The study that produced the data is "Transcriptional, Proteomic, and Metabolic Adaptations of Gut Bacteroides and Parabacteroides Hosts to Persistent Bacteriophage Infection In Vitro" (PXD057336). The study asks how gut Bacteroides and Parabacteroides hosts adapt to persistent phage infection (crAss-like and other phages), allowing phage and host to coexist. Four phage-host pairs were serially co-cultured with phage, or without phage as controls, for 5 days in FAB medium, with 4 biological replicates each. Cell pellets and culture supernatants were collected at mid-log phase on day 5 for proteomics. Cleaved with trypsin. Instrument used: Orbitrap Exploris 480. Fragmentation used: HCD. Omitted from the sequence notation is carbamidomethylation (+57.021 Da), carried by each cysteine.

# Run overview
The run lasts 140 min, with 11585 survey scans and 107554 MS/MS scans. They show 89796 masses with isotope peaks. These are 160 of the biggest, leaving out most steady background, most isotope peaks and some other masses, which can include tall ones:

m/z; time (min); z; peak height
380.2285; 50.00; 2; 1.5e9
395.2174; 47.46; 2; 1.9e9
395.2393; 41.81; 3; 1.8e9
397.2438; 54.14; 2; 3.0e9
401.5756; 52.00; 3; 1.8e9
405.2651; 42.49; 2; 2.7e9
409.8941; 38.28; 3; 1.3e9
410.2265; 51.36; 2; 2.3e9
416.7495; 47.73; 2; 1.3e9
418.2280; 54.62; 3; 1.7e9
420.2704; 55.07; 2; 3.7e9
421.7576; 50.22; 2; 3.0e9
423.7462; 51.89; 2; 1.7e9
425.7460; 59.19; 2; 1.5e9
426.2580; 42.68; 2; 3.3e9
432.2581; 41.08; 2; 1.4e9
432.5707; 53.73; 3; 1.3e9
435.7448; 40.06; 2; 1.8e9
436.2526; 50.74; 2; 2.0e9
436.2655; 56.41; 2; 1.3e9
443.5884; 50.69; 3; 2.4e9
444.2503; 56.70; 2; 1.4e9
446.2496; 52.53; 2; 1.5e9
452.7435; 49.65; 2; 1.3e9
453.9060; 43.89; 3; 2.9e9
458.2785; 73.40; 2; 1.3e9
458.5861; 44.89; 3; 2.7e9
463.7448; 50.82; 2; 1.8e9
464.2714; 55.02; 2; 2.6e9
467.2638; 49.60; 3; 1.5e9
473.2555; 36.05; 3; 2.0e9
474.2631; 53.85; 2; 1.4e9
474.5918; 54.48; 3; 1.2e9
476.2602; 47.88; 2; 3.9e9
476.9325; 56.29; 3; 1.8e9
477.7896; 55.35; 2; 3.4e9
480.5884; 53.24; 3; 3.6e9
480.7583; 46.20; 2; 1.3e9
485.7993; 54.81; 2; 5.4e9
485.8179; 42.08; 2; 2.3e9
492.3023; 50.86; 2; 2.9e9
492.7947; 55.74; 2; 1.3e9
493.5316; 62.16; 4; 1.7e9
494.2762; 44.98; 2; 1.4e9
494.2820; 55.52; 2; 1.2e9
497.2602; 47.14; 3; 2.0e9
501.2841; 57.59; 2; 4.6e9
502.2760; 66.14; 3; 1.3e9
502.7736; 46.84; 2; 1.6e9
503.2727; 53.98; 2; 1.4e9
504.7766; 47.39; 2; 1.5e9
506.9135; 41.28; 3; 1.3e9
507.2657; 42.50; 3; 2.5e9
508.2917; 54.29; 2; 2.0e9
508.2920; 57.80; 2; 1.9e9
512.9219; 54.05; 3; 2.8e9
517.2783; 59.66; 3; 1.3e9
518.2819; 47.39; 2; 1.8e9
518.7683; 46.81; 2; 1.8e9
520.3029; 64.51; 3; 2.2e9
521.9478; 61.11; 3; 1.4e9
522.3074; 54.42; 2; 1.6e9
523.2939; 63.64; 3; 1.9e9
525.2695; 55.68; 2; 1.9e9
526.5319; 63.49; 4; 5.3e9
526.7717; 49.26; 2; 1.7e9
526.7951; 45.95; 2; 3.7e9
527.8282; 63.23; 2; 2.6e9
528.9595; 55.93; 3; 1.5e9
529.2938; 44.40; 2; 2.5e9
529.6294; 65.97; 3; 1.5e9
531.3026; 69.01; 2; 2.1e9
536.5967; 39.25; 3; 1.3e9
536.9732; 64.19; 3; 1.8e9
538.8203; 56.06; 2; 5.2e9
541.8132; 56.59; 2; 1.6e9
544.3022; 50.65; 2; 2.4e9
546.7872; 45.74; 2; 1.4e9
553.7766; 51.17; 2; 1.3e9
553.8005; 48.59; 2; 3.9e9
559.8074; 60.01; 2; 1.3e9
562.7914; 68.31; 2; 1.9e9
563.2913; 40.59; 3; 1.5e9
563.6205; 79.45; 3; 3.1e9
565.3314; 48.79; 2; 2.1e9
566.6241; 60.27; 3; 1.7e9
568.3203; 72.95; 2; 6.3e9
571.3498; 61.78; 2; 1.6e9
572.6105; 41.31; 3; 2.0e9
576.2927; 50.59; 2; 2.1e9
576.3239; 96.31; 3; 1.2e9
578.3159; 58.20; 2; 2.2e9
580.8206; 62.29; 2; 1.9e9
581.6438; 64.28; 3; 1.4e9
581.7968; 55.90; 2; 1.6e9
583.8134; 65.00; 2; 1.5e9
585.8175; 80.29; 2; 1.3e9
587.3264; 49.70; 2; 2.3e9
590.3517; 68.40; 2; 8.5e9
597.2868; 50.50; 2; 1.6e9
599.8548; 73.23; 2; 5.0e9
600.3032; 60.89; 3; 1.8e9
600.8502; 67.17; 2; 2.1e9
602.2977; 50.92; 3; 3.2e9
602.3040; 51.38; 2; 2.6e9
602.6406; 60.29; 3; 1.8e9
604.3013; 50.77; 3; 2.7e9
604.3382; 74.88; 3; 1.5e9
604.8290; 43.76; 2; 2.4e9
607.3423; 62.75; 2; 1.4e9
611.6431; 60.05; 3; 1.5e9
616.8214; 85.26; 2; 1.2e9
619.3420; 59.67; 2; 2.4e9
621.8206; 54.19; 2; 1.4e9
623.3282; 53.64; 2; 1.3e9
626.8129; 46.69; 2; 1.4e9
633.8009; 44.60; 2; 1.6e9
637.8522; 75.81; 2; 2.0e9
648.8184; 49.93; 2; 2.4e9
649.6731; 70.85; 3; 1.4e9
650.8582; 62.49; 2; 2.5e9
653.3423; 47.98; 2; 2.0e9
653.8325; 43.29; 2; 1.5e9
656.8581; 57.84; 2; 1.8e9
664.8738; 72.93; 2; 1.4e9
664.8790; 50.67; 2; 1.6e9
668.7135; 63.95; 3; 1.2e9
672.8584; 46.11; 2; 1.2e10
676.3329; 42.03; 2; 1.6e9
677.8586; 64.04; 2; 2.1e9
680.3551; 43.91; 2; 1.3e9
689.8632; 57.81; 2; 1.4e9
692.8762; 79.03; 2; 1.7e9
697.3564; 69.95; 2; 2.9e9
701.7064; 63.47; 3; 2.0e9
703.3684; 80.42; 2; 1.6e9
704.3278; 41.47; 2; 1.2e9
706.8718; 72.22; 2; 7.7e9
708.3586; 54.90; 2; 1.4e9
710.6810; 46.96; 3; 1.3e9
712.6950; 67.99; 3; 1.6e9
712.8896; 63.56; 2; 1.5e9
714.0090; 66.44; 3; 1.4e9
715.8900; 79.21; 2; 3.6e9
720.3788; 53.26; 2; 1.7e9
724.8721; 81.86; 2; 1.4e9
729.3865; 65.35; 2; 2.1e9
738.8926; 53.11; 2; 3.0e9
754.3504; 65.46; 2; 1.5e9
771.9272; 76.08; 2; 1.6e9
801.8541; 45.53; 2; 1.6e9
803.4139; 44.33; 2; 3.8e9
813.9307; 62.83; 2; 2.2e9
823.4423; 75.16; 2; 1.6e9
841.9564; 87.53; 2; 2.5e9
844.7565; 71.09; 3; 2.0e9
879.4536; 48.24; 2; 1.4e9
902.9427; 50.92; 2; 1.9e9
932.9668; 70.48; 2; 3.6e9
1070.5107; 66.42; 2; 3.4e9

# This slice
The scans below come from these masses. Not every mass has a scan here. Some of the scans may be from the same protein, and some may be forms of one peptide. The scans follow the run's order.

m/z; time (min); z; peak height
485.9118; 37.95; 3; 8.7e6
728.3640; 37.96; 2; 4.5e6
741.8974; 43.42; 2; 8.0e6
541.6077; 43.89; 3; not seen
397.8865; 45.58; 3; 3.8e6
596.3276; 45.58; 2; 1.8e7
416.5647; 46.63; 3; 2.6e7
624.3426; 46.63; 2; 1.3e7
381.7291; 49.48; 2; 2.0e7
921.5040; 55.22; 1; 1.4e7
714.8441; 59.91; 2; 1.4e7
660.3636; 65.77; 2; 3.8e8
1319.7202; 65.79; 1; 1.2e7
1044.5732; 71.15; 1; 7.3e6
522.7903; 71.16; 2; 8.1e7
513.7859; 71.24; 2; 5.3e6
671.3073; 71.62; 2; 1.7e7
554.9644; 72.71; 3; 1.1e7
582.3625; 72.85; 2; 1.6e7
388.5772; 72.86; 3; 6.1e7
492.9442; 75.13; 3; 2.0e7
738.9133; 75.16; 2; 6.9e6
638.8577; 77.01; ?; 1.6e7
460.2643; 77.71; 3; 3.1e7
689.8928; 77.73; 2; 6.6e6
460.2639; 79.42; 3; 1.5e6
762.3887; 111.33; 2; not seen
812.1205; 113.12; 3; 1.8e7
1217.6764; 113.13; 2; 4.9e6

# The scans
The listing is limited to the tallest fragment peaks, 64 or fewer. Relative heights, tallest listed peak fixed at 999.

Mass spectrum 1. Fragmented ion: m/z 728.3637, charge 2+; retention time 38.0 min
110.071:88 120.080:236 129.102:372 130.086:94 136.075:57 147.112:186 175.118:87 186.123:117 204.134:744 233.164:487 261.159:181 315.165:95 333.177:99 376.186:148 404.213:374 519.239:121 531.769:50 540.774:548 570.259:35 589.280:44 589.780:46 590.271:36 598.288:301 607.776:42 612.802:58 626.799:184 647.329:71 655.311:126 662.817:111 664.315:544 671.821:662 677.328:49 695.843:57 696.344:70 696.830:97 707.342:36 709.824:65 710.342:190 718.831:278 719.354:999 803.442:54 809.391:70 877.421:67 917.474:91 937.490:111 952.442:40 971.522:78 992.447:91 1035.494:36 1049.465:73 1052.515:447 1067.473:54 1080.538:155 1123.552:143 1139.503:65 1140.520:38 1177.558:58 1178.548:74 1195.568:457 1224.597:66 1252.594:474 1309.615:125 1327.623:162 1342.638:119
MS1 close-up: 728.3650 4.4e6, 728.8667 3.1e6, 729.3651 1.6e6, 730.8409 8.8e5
Ion assignments:
* 147.112 = y1
* 204.134 = y2
* 333.177 = y3
* 404.213 = y4
* 519.239 = y5
* 647.329 = y6
* 803.442 = y7
* 917.474 = y8
* 1080.538 = y9
* 540.774 = y9++
* 1195.568 = y10
* 598.288 = y10++
* 1342.638 = y11
* 671.821 = y11++
* 261.159 = b2
* 376.186 = b3
* 809.391 = b6
* 937.490 = b7
* 1052.515 = b8
* 1123.552 = b9
* 1252.594 = b10
* 626.799 = b10++
* 1309.615 = b11
* 655.311 = b11++
* 129.102 = y1-H2O
* 130.086 = y1-NH3
* 186.123 = y2-H2O
* 315.165 = y3-H2O
* 531.769 = y9-H2O++
* 1177.558 = y10-H2O
* 1178.548 = y10-NH3
* 589.280 = y10-H2O++
* 589.780 = y10-NH3++
* 662.817 = y11-H2O++
* 1035.494 = b8-NH3
* 233.164 = a2
* 1224.597 = a10
* 719.354 = precursor-H2O++
* 120.080 = imm(F)
* 136.075 = imm(Y)
Sequence: IFDYNRKDAEGK (prob. 0.99)
Source protein: Phosphohexomutase (DWZ95_21735, A0A415MWX7, Bacteroides intestinalis)

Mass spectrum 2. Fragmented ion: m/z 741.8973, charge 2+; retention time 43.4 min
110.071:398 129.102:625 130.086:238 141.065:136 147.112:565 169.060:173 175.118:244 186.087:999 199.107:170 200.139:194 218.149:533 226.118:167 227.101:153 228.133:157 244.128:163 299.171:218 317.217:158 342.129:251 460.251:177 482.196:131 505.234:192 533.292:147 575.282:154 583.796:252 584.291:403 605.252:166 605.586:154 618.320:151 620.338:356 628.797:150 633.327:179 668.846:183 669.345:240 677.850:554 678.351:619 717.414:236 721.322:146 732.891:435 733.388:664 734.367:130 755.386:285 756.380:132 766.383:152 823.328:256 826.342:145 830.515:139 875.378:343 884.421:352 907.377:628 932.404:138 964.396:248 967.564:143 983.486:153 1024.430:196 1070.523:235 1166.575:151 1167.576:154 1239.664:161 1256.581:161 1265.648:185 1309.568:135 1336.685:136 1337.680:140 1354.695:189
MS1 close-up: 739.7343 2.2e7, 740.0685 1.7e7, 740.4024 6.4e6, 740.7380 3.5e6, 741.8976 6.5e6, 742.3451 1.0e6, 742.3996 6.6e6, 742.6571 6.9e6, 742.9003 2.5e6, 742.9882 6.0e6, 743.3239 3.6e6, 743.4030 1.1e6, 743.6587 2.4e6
Ion assignments: none made
Sequence: no confident match

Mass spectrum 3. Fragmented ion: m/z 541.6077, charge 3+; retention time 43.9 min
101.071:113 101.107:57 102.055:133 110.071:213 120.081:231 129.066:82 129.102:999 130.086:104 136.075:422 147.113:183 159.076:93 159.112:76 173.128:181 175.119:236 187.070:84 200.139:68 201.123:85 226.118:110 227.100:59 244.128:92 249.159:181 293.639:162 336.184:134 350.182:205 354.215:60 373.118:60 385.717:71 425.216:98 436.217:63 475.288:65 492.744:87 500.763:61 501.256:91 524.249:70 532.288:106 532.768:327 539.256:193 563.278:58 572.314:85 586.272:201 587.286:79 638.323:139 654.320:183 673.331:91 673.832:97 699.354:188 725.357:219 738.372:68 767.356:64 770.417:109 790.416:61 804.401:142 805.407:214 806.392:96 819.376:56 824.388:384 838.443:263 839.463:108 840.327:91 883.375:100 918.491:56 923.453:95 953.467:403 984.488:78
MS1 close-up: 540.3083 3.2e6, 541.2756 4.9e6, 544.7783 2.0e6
Ion assignments:
* 175.119 = y1
* 425.216 = y3
* 539.256 = y4
* 638.323 = y5
* 824.388 = y7
* 923.453 = y8
* 586.272 = b4
* 293.639 = b4++
* 699.354 = b5
* 350.182 = b5++
* 984.488 = b8
* 492.744 = b8++
* 102.055 = imm(E)
* 110.071 = imm(H)
* 136.075 = imm(Y)
Sequence: YRHELVGEVNYSR as its M+1 isotope (prob. 0.99)
Source protein: Phosphohexomutase (DWZ95_21735, A0A415MWX7, Bacteroides intestinalis)

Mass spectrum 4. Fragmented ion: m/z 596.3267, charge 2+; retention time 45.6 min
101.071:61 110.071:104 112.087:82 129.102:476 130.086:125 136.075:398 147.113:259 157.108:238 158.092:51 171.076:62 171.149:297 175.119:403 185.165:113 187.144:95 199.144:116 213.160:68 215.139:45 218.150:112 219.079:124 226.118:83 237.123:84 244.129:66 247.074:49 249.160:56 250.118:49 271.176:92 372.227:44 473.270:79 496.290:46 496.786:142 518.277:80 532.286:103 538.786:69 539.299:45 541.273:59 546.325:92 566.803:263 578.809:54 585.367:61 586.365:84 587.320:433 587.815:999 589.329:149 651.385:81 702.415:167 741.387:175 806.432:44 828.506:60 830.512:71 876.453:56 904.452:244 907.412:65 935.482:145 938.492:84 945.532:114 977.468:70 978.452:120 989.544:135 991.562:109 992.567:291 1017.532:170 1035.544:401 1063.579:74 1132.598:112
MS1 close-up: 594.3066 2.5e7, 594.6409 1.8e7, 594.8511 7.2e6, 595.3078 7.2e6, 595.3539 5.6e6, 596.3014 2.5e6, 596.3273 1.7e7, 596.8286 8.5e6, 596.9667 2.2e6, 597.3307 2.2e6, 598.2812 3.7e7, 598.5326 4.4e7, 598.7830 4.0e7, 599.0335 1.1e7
Ion assignments:
* 175.119 = y1
* 651.385 = y5
* 938.492 = y8
* 1035.544 = y9
* 518.277 = y9++
* 541.273 = b5
* 741.387 = b7
* 904.452 = b8
* 1017.532 = b9
* 157.108 = y1-H2O
* 158.092 = y1-NH3
* 271.176 = y2-NH3
* 876.453 = a8
* 989.544 = a9
* 587.320 = precursor-H2O++
* 587.815 = precursor-NH3++
* 112.087 = imm(R-NH3)
* 136.075 = imm(Y)
Sequence: RPSAESLYIR (prob. 0.99)
Source protein: Glycoside hydrolase family 92 protein (DWX27_15210, A0AAQ0LMG4, Bacteroides intestinalis)
Looks chimeric with: DMDKLSNGLAK (2+, m/z 596.30): y1 147.113, y2 218.150, b2 247.074, y6 589.329, y7 702.415, y8 830.512, y9 945.532

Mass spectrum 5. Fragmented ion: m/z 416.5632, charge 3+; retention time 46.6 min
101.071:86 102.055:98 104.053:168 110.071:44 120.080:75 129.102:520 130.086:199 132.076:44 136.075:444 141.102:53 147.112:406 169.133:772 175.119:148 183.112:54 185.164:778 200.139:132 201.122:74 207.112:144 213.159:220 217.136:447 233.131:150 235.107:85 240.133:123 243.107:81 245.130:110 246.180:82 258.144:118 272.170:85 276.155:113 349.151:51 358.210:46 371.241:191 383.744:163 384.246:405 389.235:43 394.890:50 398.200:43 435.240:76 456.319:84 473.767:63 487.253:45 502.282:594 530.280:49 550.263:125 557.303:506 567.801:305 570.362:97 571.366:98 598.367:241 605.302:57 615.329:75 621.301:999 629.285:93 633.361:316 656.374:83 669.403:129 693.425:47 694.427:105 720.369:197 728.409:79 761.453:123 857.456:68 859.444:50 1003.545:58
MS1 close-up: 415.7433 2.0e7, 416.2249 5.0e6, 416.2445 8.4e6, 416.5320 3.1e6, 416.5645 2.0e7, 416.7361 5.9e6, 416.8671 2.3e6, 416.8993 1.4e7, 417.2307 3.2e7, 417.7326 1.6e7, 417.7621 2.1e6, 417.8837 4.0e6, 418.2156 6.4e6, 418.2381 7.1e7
Ion assignments:
* 147.112 = y1
* 276.155 = y2
* 389.235 = y3
* 633.361 = y5
* 761.453 = y6
* 473.767 = y8++
* 1003.545 = y9
* 502.282 = y9++
* 567.801 = y10++
* 245.130 = b2
* 615.329 = b6
* 859.444 = b8
* 129.102 = y1-H2O
* 130.086 = y1-NH3
* 258.144 = y2-H2O
* 217.136 = a2
* 243.107 = int GGQ
* 358.210 = int PFI
* 487.253 = int PFIE
* 101.071 = imm(Q)
* 102.055 = imm(E)
* 104.053 = imm(M)
* 120.080 = imm(F)
Sequence: LMGGQKPFIEK (prob. 0.99)
Source protein: Glycoside hydrolase family 92 protein (DWX27_15210, A0AAQ0LMG4, Bacteroides intestinalis)
Looks chimeric with: LVADM(ox)IR (2+, m/z 417.23): y1 175.119, b2 213.159, y3 435.240, y4 550.263, y5 621.301, y6 720.369

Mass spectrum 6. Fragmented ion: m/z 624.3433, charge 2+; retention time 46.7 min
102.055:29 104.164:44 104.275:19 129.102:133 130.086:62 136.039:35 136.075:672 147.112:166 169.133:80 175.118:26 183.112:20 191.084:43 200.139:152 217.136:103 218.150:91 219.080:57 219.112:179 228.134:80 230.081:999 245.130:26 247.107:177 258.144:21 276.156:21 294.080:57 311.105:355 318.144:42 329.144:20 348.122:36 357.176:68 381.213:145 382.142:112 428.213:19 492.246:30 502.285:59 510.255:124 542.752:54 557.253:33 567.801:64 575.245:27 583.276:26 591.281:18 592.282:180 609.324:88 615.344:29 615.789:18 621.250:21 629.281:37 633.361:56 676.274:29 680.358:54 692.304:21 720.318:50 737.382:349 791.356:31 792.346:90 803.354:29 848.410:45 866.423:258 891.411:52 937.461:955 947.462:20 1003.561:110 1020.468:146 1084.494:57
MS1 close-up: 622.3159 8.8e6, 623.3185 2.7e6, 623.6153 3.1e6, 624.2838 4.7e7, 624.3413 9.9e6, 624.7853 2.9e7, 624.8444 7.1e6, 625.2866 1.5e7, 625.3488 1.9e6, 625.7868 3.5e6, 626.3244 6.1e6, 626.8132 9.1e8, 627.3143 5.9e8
The same neutral mass as scan 5, in a different charge state and at about the same time. Shared peaks include that scan's b2, y1, y2, y5, y9, y9++ and y10++.
Ion assignments:
* 147.112 = y1
* 276.156 = y2
* 633.361 = y5
* 1003.561 = y9
* 502.285 = y9++
* 567.801 = y10++
* 245.130 = b2
* 129.102 = y1-H2O
* 130.086 = y1-NH3
* 258.144 = y2-H2O
* 217.136 = a2
* 615.344 = precursor-H2O++
* 102.055 = imm(E)
Sequence: LMGGQKPFIEK (prob. 0.90)
Source protein: Glycoside hydrolase family 92 protein (DWX27_15210, A0AAQ0LMG4, Bacteroides intestinalis)
Looks chimeric with: YM(ox)AEGAVEYAK (2+, m/z 624.28): y2 218.150, b2 311.105, y3 381.213, b3 382.142, y4 510.255, y5 609.324, y6 680.358, y7 737.382, y8 866.423, y9 937.461, y10 1084.494

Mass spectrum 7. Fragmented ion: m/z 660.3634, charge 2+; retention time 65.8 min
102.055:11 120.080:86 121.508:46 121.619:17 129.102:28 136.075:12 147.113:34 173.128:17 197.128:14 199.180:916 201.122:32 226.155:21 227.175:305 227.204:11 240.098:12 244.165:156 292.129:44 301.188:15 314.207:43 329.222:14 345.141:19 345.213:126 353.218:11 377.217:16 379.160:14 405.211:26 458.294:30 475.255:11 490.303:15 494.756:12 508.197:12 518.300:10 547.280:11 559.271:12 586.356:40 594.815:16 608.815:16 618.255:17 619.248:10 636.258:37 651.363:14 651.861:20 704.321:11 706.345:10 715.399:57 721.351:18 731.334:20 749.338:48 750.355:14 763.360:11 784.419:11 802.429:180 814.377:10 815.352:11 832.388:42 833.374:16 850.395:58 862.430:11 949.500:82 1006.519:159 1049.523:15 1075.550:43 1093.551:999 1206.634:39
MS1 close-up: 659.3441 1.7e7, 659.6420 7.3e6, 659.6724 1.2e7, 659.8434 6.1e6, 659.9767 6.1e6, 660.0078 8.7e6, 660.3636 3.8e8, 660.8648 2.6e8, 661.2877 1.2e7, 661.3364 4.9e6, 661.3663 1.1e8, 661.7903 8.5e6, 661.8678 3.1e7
Ion assignments:
* 147.113 = y1
* 244.165 = y2
* 345.213 = y3
* 458.294 = y4
* 586.356 = y5
* 715.399 = y6
* 802.429 = y7
* 949.500 = y8
* 475.255 = y8++
* 1006.519 = y9
* 1093.551 = y10
* 547.280 = y10++
* 1206.634 = y11
* 227.175 = b2
* 314.207 = b3
* 518.300 = b5
* 862.430 = b8
* 129.102 = y1-H2O
* 226.155 = y2-H2O
* 784.419 = y7-H2O
* 494.756 = y9-H2O++
* 1075.550 = y10-H2O
* 594.815 = y11-H2O++
* 353.218 = b4-H2O
* 199.180 = a2
* 490.303 = a5
* 651.363 = precursor-H2O++
* 173.128 = int IS-CO
* 201.122 = int IS
* 292.129 = int SGF
* 345.141 = int SEQ
* 379.160 = int SGFS
* 405.211 = int ISGF
* 102.055 = imm(E)
* 120.080 = imm(F)
* 651.861 = precursor-H2O++ isotope
Sequence: LISGFSEQITPK (prob. 0.99)
Source protein: Phosphohexomutase (DWZ95_21735, A0A415MWX7, Bacteroides intestinalis)

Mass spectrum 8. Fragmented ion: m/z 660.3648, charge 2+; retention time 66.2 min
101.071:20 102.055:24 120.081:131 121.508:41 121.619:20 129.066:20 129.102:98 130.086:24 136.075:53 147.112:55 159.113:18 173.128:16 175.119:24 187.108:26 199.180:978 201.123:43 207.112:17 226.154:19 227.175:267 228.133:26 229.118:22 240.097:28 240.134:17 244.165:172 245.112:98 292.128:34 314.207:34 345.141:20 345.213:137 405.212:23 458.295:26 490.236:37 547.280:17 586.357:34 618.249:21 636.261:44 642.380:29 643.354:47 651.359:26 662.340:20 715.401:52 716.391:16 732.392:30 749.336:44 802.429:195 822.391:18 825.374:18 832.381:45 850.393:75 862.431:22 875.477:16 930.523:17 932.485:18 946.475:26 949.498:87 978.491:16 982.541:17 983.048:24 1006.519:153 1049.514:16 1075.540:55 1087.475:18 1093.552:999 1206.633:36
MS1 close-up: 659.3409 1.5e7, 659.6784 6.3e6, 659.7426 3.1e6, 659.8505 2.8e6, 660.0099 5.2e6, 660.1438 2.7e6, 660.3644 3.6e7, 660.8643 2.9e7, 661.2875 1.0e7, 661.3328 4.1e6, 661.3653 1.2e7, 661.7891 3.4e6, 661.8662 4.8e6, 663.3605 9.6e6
The same precursor as scan 7 and at about the same time. Recurring here: scan 7's y5, y6, y7, y8, y9, y10, y10++ and y11.
Ion assignments:
* 147.112 = y1
* 244.165 = y2
* 345.213 = y3
* 458.295 = y4
* 586.357 = y5
* 715.401 = y6
* 802.429 = y7
* 949.498 = y8
* 1006.519 = y9
* 1093.552 = y10
* 547.280 = y10++
* 1206.633 = y11
* 227.175 = b2
* 314.207 = b3
* 862.431 = b8
* 129.102 = y1-H2O
* 130.086 = y1-NH3
* 226.154 = y2-H2O
* 1075.540 = y10-H2O
* 199.180 = a2
* 651.359 = precursor-H2O++
* 173.128 = int IS-CO
* 201.123 = int IS
* 292.128 = int SGF
* 345.141 = int SEQ
* 405.212 = int ISGF
* 101.071 = imm(Q)
* 102.055 = imm(E)
* 120.081 = imm(F)
Sequence: LISGFSEQITPK (prob. 0.99)
Source protein: Phosphohexomutase (DWZ95_21735, A0A415MWX7, Bacteroides intestinalis)

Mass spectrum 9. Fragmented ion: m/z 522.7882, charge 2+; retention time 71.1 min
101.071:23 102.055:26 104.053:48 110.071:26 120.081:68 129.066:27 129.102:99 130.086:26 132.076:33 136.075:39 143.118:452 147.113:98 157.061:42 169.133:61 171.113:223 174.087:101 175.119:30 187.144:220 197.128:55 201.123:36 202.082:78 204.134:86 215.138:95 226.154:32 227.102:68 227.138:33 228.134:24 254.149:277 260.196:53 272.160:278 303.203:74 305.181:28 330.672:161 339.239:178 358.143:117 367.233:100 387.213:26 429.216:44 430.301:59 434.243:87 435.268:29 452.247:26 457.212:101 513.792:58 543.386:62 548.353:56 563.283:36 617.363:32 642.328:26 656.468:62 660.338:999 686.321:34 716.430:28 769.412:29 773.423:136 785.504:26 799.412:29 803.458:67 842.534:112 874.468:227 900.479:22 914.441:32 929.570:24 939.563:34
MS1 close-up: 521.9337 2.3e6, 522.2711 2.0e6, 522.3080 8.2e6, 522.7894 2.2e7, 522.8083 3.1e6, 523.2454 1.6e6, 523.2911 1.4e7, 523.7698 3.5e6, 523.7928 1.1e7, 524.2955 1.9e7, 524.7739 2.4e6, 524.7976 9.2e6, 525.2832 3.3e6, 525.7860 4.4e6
Ion assignments:
* 147.113 = y1
* 204.134 = y2
* 303.203 = y3
* 434.243 = y4
* 563.283 = y5
* 660.338 = y6
* 330.672 = y6++
* 773.423 = y7
* 387.213 = y7++
* 874.468 = y8
* 171.113 = b2
* 272.160 = b3
* 129.102 = y1-H2O
* 130.086 = y1-NH3
* 642.328 = y6-H2O
* 254.149 = b3-H2O
* 367.233 = b4-H2O
* 143.118 = a2
* 187.144 = int LT-CO
* 197.128 = int LT-H2O
* 215.138 = int LT
* 227.102 = int PE
* 358.143 = int PEM
* 457.212 = int PEMV
* 102.055 = imm(E)
* 104.053 = imm(M)
Sequence: GLTLPEMVGK (prob. 0.90)
Source protein: Phosphohexomutase (DWZ95_21735, A0A415MWX7, Bacteroides intestinalis)
Looks chimeric with: NSGEILGIIK (2+, m/z 522.31): b2 202.082, y2 260.196, y4 430.301, y5 543.386, y6 656.468, y8 842.534, y9 929.570

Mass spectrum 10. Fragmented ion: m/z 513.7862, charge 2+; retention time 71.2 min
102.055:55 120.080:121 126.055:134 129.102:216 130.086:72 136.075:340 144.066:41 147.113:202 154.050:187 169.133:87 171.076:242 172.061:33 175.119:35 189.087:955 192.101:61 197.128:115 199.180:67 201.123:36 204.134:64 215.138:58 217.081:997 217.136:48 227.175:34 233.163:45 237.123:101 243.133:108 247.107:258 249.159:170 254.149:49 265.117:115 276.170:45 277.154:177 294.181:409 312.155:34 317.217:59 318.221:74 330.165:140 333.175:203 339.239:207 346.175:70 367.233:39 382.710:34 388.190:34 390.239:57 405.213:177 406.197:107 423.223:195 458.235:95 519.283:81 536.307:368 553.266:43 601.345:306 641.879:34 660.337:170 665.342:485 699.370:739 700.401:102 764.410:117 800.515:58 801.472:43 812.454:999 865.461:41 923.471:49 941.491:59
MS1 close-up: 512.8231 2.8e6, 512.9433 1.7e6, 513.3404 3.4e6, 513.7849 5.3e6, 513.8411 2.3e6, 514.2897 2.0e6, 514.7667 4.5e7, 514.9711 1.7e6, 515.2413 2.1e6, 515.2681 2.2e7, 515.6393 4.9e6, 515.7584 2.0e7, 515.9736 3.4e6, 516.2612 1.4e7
Ion assignments:
* 147.113 = y1
* 204.134 = y2
* 660.337 = y6
* 254.149 = b3
* 367.233 = b4
* 129.102 = y1-H2O
* 130.086 = y1-NH3
* 339.239 = a4
* 102.055 = imm(E)
Sequence: GLT(-h2o)LPEMVGK (prob. 0.35) / none of these (prob. 0.65)
Source protein: Phosphohexomutase (DWZ95_21735, A0A415MWX7, Bacteroides intestinalis), if the peptide is right

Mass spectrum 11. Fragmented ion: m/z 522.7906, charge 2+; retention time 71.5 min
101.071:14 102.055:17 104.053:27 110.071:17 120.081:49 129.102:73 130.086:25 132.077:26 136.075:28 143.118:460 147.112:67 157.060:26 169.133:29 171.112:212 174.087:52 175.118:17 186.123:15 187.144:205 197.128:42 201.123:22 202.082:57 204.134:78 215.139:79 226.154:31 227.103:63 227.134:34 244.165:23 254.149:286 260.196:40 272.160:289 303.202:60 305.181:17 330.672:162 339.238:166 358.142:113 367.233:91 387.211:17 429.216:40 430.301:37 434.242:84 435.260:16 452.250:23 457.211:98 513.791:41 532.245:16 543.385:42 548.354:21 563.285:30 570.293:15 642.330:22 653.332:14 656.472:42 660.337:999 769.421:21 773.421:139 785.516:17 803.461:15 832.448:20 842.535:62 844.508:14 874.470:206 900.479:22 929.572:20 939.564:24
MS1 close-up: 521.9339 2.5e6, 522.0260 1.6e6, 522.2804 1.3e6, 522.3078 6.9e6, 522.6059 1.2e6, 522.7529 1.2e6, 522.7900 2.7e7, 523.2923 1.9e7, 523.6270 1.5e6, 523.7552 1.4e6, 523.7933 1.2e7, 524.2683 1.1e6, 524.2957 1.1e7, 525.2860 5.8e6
Same precursor as scan 9 and at about the same time. The peaks in common include scan 9's y3, y4, y5, y6, y6++, y7, y7++ and y8.
Ion assignments:
* 147.112 = y1
* 204.134 = y2
* 303.202 = y3
* 434.242 = y4
* 563.285 = y5
* 660.337 = y6
* 330.672 = y6++
* 773.421 = y7
* 387.211 = y7++
* 874.470 = y8
* 171.112 = b2
* 272.160 = b3
* 129.102 = y1-H2O
* 130.086 = y1-NH3
* 186.123 = y2-H2O
* 642.330 = y6-H2O
* 254.149 = b3-H2O
* 367.233 = b4-H2O
* 143.118 = a2
* 244.165 = a3
* 187.144 = int LT-CO
* 197.128 = int LT-H2O
* 215.139 = int LT
* 227.103 = int PE
* 358.142 = int PEM
* 457.211 = int PEMV
* 102.055 = imm(E)
* 104.053 = imm(M)
Sequence: GLTLPEMVGK (prob. 0.99)
Source protein: Phosphohexomutase (DWZ95_21735, A0A415MWX7, Bacteroides intestinalis)
Looks chimeric with: NSGEILGIIK (2+, m/z 522.31): b2 202.082, y2 260.196, y4 430.301, y5 543.385, y6 656.472, y7 785.516, y8 842.535

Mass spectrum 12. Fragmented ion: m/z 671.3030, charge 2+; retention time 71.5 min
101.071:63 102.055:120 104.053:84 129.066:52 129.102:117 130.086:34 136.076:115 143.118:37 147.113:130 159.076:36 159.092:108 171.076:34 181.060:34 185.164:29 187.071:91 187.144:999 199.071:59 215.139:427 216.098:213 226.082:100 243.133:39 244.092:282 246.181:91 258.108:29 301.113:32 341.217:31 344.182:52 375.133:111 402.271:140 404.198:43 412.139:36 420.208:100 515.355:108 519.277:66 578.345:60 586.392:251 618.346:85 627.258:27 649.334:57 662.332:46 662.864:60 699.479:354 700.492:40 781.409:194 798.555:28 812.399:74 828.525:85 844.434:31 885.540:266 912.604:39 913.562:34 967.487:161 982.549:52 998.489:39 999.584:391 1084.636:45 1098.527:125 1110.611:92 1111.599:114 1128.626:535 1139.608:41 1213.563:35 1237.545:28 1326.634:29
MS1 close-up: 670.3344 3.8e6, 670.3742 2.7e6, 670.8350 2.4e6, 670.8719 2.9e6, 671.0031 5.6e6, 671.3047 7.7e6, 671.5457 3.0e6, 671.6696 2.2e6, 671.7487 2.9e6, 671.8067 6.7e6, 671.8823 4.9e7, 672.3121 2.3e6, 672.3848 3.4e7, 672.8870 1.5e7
Ion assignments:
* 147.113 = y1
* 420.208 = y4
* 519.277 = y5
* 618.346 = y6
* 781.409 = y7
* 967.487 = y8
* 1098.527 = y9
* 244.092 = b2
* 375.133 = b3
* 129.102 = y1-H2O
* 130.086 = y1-NH3
* 226.082 = b2-H2O
* 216.098 = a2
* 102.055 = imm(E)
* 104.053 = imm(M)
* 136.076 = imm(Y)
* 159.092 = imm(W)
Sequence: NEMWYVVSADK (prob. 0.90)
Source protein: Phosphohexomutase (DWZ95_21735, A0A415MWX7, Bacteroides intestinalis)
Looks chimeric with: TLENGEIALGVVK (2+, m/z 671.88): b2 215.139, y2 246.181, b3 344.182, y4 402.271, y5 515.355, y6 586.392, y7 699.479, y9 885.540, y10 999.584, y11 1128.626

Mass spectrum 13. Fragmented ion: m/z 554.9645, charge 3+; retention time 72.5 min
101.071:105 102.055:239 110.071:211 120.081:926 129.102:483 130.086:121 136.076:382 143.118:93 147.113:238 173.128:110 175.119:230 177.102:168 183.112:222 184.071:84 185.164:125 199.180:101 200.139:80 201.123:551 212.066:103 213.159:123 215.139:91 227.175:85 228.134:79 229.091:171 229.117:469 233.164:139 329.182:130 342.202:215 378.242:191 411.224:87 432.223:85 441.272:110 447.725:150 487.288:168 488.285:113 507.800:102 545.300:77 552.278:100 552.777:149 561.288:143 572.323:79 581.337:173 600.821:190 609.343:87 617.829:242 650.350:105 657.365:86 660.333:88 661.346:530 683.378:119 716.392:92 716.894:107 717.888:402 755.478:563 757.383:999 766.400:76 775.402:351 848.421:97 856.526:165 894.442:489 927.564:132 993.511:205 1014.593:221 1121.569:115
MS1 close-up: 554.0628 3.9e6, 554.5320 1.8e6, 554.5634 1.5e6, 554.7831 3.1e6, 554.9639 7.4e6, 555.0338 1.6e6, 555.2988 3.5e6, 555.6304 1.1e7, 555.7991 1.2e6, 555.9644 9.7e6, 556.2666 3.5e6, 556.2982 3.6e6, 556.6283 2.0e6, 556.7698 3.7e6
Ion assignments:
* 175.119 = y1
* 488.285 = y4
* 660.333 = y6
* 757.383 = y7
* 894.442 = y8
* 447.725 = y8++
* 993.511 = y9
* 1121.569 = y10
* 561.288 = y10++
* 617.829 = y11++
* 661.346 = y12++
* 717.888 = y13++
* 775.402 = y14++
* 229.117 = b2
* 342.202 = b3
* 552.278 = y10-H2O++
* 552.777 = y10-NH3++
* 766.400 = y14-H2O++
* 411.224 = b4-H2O
* 201.123 = a2
* 200.139 = int QV-CO
* 228.134 = int QV
* 329.182 = int SIQ
* 101.071 = imm(Q)
* 102.055 = imm(E)
* 110.071 = imm(H)
Sequence: LDLSIQVHPGDELAR (prob. 0.99)
Source protein: Phosphohexomutase (DWZ95_21735, A0A415MWX7, Bacteroides intestinalis)
Looks chimeric with: NNAGFFSATPELLKR (3+, m/z 555.63): b2 229.091, y6 755.478, y7 856.526, y8 927.564, y9 1014.593

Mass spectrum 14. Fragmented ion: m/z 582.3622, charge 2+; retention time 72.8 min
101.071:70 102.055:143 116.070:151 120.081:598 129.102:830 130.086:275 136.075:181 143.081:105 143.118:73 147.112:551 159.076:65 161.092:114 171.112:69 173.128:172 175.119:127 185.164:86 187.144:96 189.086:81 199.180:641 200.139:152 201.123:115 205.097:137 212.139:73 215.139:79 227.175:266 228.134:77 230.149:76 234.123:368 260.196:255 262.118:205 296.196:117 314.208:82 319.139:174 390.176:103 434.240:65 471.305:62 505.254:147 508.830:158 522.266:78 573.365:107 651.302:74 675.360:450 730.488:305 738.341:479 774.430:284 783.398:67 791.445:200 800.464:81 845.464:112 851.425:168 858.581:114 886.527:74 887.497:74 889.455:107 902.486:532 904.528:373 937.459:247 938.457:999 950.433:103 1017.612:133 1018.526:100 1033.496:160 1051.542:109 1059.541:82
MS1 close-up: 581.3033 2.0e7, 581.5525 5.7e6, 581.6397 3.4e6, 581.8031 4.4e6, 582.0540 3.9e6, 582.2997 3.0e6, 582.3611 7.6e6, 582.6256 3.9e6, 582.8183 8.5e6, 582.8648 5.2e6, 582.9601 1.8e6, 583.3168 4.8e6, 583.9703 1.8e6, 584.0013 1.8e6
Ion assignments:
* 147.112 = y1
* 260.196 = y2
* 730.488 = y6
* 858.581 = y7
* 508.830 = y9++
* 205.097 = b2
* 434.240 = b4
* 791.445 = b7
* 904.528 = b8
* 1017.612 = b9
* 129.102 = y1-H2O
* 130.086 = y1-NH3
* 887.497 = b8-NH3
* 120.081 = imm(F)
Sequence: FGTKFPLLIK (prob. 0.99)
Source protein: Phosphohexomutase (DWZ95_21735, A0A415MWX7, Bacteroides intestinalis)
Looks chimeric with: NFGAVGIGLCR (2+, m/z 582.30): y1 175.119, b2 262.118, b3 319.139, b4 390.176, y4 505.254, y6 675.360, y7 774.430, y8 845.464, y9 902.486

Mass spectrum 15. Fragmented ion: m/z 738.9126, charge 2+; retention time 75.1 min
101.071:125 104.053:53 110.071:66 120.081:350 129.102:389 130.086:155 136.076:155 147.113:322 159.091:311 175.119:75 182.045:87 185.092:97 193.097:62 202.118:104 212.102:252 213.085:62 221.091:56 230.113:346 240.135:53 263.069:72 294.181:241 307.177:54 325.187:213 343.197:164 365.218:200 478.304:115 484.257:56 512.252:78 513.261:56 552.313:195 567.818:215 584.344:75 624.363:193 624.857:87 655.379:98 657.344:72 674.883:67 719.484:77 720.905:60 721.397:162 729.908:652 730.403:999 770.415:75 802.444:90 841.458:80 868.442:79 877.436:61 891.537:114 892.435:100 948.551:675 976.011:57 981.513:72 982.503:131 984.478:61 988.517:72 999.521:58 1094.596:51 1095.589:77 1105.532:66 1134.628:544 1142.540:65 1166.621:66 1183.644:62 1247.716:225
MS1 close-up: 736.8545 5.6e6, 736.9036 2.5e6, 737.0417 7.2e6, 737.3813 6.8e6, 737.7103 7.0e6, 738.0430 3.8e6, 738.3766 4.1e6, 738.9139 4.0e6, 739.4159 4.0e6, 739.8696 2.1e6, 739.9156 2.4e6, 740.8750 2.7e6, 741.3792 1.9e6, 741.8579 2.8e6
Ion assignments:
* 147.113 = y1
* 294.181 = y2
* 365.218 = y3
* 478.304 = y4
* 719.484 = y6
* 891.537 = y8
* 948.551 = y9
* 1134.628 = y10
* 567.818 = y10++
* 1247.716 = y11
* 624.363 = y11++
* 674.883 = y12++
* 230.113 = b2
* 343.197 = b3
* 999.521 = b9
* 1183.644 = b11
* 129.102 = y1-H2O
* 130.086 = y1-NH3
* 212.102 = b2-H2O
* 213.085 = b2-NH3
* 325.187 = b3-H2O
* 512.252 = b4-NH3
* 981.513 = b9-H2O
* 982.503 = b9-NH3
* 1094.596 = b10-H2O
* 1095.589 = b10-NH3
* 1166.621 = b11-NH3
* 657.344 = b12-NH3++
* 101.071 = a1
* 202.118 = a2
* 729.908 = precursor-H2O++
* 730.403 = precursor-NH3++
* 120.081 = imm(F)
* 159.091 = imm(W)
Sequence: QTLWGGDKIIAFK (prob. 0.99)
Source protein: Phosphohexomutase (DWZ95_21735, A0A415MWX7, Bacteroides intestinalis)

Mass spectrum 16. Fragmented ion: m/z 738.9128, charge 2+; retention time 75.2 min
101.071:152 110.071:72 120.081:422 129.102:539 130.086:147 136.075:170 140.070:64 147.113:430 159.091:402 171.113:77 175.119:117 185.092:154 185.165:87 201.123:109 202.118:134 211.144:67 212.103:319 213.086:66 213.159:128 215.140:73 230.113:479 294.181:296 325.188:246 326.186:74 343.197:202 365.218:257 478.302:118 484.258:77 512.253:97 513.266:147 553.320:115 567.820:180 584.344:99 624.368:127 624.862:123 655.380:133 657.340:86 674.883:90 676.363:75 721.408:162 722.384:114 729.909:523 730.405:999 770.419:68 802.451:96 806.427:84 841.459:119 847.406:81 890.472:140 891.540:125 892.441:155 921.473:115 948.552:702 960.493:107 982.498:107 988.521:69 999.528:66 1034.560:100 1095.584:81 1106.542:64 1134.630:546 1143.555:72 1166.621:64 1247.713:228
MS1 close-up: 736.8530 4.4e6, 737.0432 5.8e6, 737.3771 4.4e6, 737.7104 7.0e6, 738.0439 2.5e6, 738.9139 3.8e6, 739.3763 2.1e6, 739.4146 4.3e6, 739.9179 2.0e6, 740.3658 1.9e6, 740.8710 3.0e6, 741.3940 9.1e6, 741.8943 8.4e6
The same precursor as scan 15 and at about the same time. Recurring here: that scan's y2, y3, y4, y9, y10, y10++, y11 and y12++.
Ion assignments:
* 147.113 = y1
* 294.181 = y2
* 365.218 = y3
* 478.302 = y4
* 948.552 = y9
* 1134.630 = y10
* 567.820 = y10++
* 1247.713 = y11
* 674.883 = y12++
* 230.113 = b2
* 343.197 = b3
* 999.528 = b9
* 129.102 = y1-H2O
* 130.086 = y1-NH3
* 212.103 = b2-H2O
* 213.086 = b2-NH3
* 325.188 = b3-H2O
* 512.253 = b4-NH3
* 982.498 = b9-NH3
* 1095.584 = b10-NH3
* 1166.621 = b11-NH3
* 101.071 = a1
* 202.118 = a2
* 729.909 = precursor-H2O++
* 730.405 = precursor-NH3++
* 215.140 = int TL
* 120.081 = imm(F)
* 159.091 = imm(W)
Sequence: QTLWGGDKIIAFK (prob. 0.99)
Source protein: Phosphohexomutase (DWZ95_21735, A0A415MWX7, Bacteroides intestinalis)

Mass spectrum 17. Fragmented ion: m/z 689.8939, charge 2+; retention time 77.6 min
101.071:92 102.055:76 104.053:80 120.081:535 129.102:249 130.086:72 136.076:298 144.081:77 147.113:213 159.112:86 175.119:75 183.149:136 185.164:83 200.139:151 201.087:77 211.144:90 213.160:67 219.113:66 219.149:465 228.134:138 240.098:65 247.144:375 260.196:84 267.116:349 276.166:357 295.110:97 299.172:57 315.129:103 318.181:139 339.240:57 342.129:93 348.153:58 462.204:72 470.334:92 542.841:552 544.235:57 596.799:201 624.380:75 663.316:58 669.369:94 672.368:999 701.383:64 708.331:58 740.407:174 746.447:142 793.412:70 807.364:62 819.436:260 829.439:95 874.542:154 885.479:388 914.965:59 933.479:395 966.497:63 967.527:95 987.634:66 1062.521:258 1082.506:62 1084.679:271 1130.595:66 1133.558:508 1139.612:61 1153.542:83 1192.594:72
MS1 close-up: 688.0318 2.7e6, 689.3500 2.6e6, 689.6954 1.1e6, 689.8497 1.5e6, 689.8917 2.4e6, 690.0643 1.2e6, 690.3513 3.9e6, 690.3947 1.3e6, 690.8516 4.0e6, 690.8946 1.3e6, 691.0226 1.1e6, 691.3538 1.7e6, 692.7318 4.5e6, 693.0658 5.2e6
Ion assignments:
* 147.113 = y1
* 260.196 = y2
* 470.334 = y4
* 746.447 = y6
* 874.542 = y7
* 987.634 = y8
* 1084.679 = y9
* 542.841 = y9++
* 624.380 = y10++
* 295.110 = b2
* 129.102 = y1-H2O
* 130.086 = y1-NH3
* 267.116 = a2
* 339.240 = int PLK
* 102.055 = imm(E)
* 104.053 = imm(M)
* 120.081 = imm(F)
* 136.076 = imm(Y)
Sequence: MYPLKFEPILK (prob. 0.99)
Source protein: Phosphohexomutase (DWZ95_21735, A0A415MWX7, Bacteroides intestinalis)
Looks chimeric with: VFAENFPIADTR (2+, m/z 690.35): y1 175.119, b2 247.144, y2 276.166, b3 318.181, y6 672.368, b6 708.331, y7 819.436, y8 933.479, y9 1062.521, y10 1133.558

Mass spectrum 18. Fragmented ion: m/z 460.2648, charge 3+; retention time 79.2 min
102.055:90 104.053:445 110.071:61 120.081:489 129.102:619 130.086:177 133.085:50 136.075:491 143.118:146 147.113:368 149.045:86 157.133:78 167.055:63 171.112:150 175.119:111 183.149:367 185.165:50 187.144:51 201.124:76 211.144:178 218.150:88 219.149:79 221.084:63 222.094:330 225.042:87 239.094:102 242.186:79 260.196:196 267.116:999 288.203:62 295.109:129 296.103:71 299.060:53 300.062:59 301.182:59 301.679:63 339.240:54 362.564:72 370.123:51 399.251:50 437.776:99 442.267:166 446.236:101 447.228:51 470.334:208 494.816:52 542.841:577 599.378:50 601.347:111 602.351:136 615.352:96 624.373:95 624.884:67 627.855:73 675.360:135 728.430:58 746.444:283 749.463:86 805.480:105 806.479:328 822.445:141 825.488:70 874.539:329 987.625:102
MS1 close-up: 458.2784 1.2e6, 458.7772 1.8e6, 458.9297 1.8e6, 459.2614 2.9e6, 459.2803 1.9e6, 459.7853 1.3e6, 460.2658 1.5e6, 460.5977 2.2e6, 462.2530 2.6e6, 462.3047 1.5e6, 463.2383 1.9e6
Same neutral mass as scan 17, at another charge, but 2 min later. Shared peaks include that scan's y1, y2, y4, y6, y7, y8, y9++ and y10++.
Ion assignments:
* 147.113 = y1
* 260.196 = y2
* 187.144 = y3++
* 470.334 = y4
* 599.378 = y5
* 746.444 = y6
* 874.539 = y7
* 437.776 = y7++
* 987.625 = y8
* 542.841 = y9++
* 624.373 = y10++
* 295.109 = b2
* 129.102 = y1-H2O
* 130.086 = y1-NH3
* 242.186 = y2-H2O
* 728.430 = y6-H2O
* 267.116 = a2
* 183.149 = int PL-CO
* 211.144 = int PL
* 339.240 = int PLK
* 615.352 = int PLKFE
* 102.055 = imm(E)
* 104.053 = imm(M)
* 120.081 = imm(F)
* 136.075 = imm(Y)
Sequence: MYPLKFEPILK (prob. 0.99)
Source protein: Phosphohexomutase (DWZ95_21735, A0A415MWX7, Bacteroides intestinalis)

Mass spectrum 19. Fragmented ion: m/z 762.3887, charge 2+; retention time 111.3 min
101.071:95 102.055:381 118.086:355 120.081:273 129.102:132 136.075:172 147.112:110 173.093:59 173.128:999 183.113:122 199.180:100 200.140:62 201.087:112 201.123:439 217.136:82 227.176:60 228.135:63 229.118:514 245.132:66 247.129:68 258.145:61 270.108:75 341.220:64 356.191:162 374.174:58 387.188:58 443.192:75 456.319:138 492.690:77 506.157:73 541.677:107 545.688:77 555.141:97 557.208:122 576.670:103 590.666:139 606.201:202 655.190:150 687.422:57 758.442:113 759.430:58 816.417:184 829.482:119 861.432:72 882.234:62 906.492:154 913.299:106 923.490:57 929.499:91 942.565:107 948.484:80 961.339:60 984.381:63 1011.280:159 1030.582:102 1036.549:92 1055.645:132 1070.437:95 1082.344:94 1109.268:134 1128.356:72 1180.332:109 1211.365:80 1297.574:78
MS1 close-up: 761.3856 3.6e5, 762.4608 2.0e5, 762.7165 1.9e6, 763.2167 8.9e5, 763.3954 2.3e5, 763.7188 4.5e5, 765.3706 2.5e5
Ion assignments: none made
Sequence: unknown

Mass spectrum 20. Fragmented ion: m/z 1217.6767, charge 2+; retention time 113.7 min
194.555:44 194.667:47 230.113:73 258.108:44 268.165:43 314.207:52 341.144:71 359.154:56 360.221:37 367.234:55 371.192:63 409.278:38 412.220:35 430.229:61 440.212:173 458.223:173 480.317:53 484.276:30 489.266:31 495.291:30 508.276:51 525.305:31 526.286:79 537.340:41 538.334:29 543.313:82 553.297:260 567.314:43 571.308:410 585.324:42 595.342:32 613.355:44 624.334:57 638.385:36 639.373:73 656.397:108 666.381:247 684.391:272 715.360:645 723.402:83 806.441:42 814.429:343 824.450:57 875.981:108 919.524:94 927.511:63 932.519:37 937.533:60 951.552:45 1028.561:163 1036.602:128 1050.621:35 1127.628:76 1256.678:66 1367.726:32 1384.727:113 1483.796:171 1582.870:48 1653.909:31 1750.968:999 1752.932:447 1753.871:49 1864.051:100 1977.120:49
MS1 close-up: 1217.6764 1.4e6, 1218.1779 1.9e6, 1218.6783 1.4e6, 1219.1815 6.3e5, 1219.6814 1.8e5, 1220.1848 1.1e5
Ion assignments:
* 360.221 = y4
* 489.266 = y5
* 715.360 = y7
* 814.429 = y8
* 927.511 = y9
* 1028.561 = y10
* 1127.628 = y11
* 1256.678 = y12
* 1384.727 = y13
* 1483.796 = y14
* 1582.870 = y15
* 1653.909 = y16
* 1750.968 = y17
* 875.981 = y17++
* 1864.051 = y18
* 932.519 = y18++
* 1977.120 = y19
* 258.108 = b3
* 359.154 = b4
* 458.223 = b5
* 571.308 = b6
* 684.391 = b7
* 951.552 = b10
* 1050.621 = b11
* 341.144 = b4-H2O
* 440.212 = b5-H2O
* 553.297 = b6-H2O
* 666.381 = b7-H2O
* 230.113 = a3
* 430.229 = a5
* 543.313 = a6
* 656.397 = a7
* 268.165 = int PAV
* 314.207 = int TVL
* 367.234 = int PAVV
* 495.291 = int PAVVQ
* 624.334 = int PAVVQE
Sequence: AGETVLLPAVVQEVTIVPEEGGVK (prob. 0.99)
Source protein: Phosphohexomutase (DWZ95_21735, A0A415MWX7, Bacteroides intestinalis)

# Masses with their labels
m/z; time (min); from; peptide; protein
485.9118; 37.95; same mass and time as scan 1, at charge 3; IFDYNRKDAEGK; Phosphohexomutase (A0A415MWX7)
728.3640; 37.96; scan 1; IFDYNRKDAEGK; Phosphohexomutase (A0A415MWX7)
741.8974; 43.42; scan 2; unlabelled; -
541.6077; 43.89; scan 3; YRHELVGEVNYSR as its M+1 isotope; Phosphohexomutase (A0A415MWX7)
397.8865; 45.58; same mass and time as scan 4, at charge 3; RPSAESLYIR; Glycoside hydrolase family 92 protein (A0AAQ0LMG4)
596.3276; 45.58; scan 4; RPSAESLYIR; Glycoside hydrolase family 92 protein (A0AAQ0LMG4)
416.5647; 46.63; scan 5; LMGGQKPFIEK; Glycoside hydrolase family 92 protein (A0AAQ0LMG4)
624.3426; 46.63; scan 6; LMGGQKPFIEK; Glycoside hydrolase family 92 protein (A0AAQ0LMG4)
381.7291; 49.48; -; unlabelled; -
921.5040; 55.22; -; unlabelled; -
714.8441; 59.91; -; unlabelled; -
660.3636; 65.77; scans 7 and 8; LISGFSEQITPK; Phosphohexomutase (A0A415MWX7)
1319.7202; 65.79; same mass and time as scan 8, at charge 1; LISGFSEQITPK; Phosphohexomutase (A0A415MWX7)
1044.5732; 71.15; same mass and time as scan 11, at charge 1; GLTLPEMVGK; Phosphohexomutase (A0A415MWX7)
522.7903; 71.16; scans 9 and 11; GLTLPEMVGK; Phosphohexomutase (A0A415MWX7)
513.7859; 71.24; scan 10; GLT(-h2o)LPEMVGK (only a guess); Phosphohexomutase (A0A415MWX7), if the peptide is right
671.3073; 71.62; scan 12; NEMWYVVSADK; Phosphohexomutase (A0A415MWX7)
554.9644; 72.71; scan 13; LDLSIQVHPGDELAR; Phosphohexomutase (A0A415MWX7)
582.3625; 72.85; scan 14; FGTKFPLLIK; Phosphohexomutase (A0A415MWX7)
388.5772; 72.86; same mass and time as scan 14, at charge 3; FGTKFPLLIK; Phosphohexomutase (A0A415MWX7)
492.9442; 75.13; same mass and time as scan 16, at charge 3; QTLWGGDKIIAFK; Phosphohexomutase (A0A415MWX7)
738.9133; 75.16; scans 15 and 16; QTLWGGDKIIAFK; Phosphohexomutase (A0A415MWX7)
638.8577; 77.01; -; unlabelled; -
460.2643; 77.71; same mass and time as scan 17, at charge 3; MYPLKFEPILK; Phosphohexomutase (A0A415MWX7)
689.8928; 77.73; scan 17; MYPLKFEPILK; Phosphohexomutase (A0A415MWX7)
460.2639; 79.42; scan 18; MYPLKFEPILK; Phosphohexomutase (A0A415MWX7)
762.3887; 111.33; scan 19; unlabelled; -
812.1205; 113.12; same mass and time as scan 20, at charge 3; AGETVLLPAVVQEVTIVPEEGGVK; Phosphohexomutase (A0A415MWX7)
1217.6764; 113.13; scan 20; AGETVLLPAVVQEVTIVPEEGGVK; Phosphohexomutase (A0A415MWX7)

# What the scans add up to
- Scans 1, 3, 7, 8, 9, 11, 12, 13, 14, 15, 16, 17, 18 and 20: 10 peptides of Phosphohexomutase (DWZ95_21735, A0A415MWX7, Bacteroides intestinalis). These scans cover residues 1-24, 56-88, 94-108, 117-127, 131-142, 197-208 and 295-318 of its 324 residues. Scan 10 may belong here too.
- Scans 4, 5 and 6: 2 peptides of Glycoside hydrolase family 92 protein (DWX27_15210, A0AAQ0LMG4, Bacteroides intestinalis). These scans cover residues 588-598 and 711-720 of its 750 residues.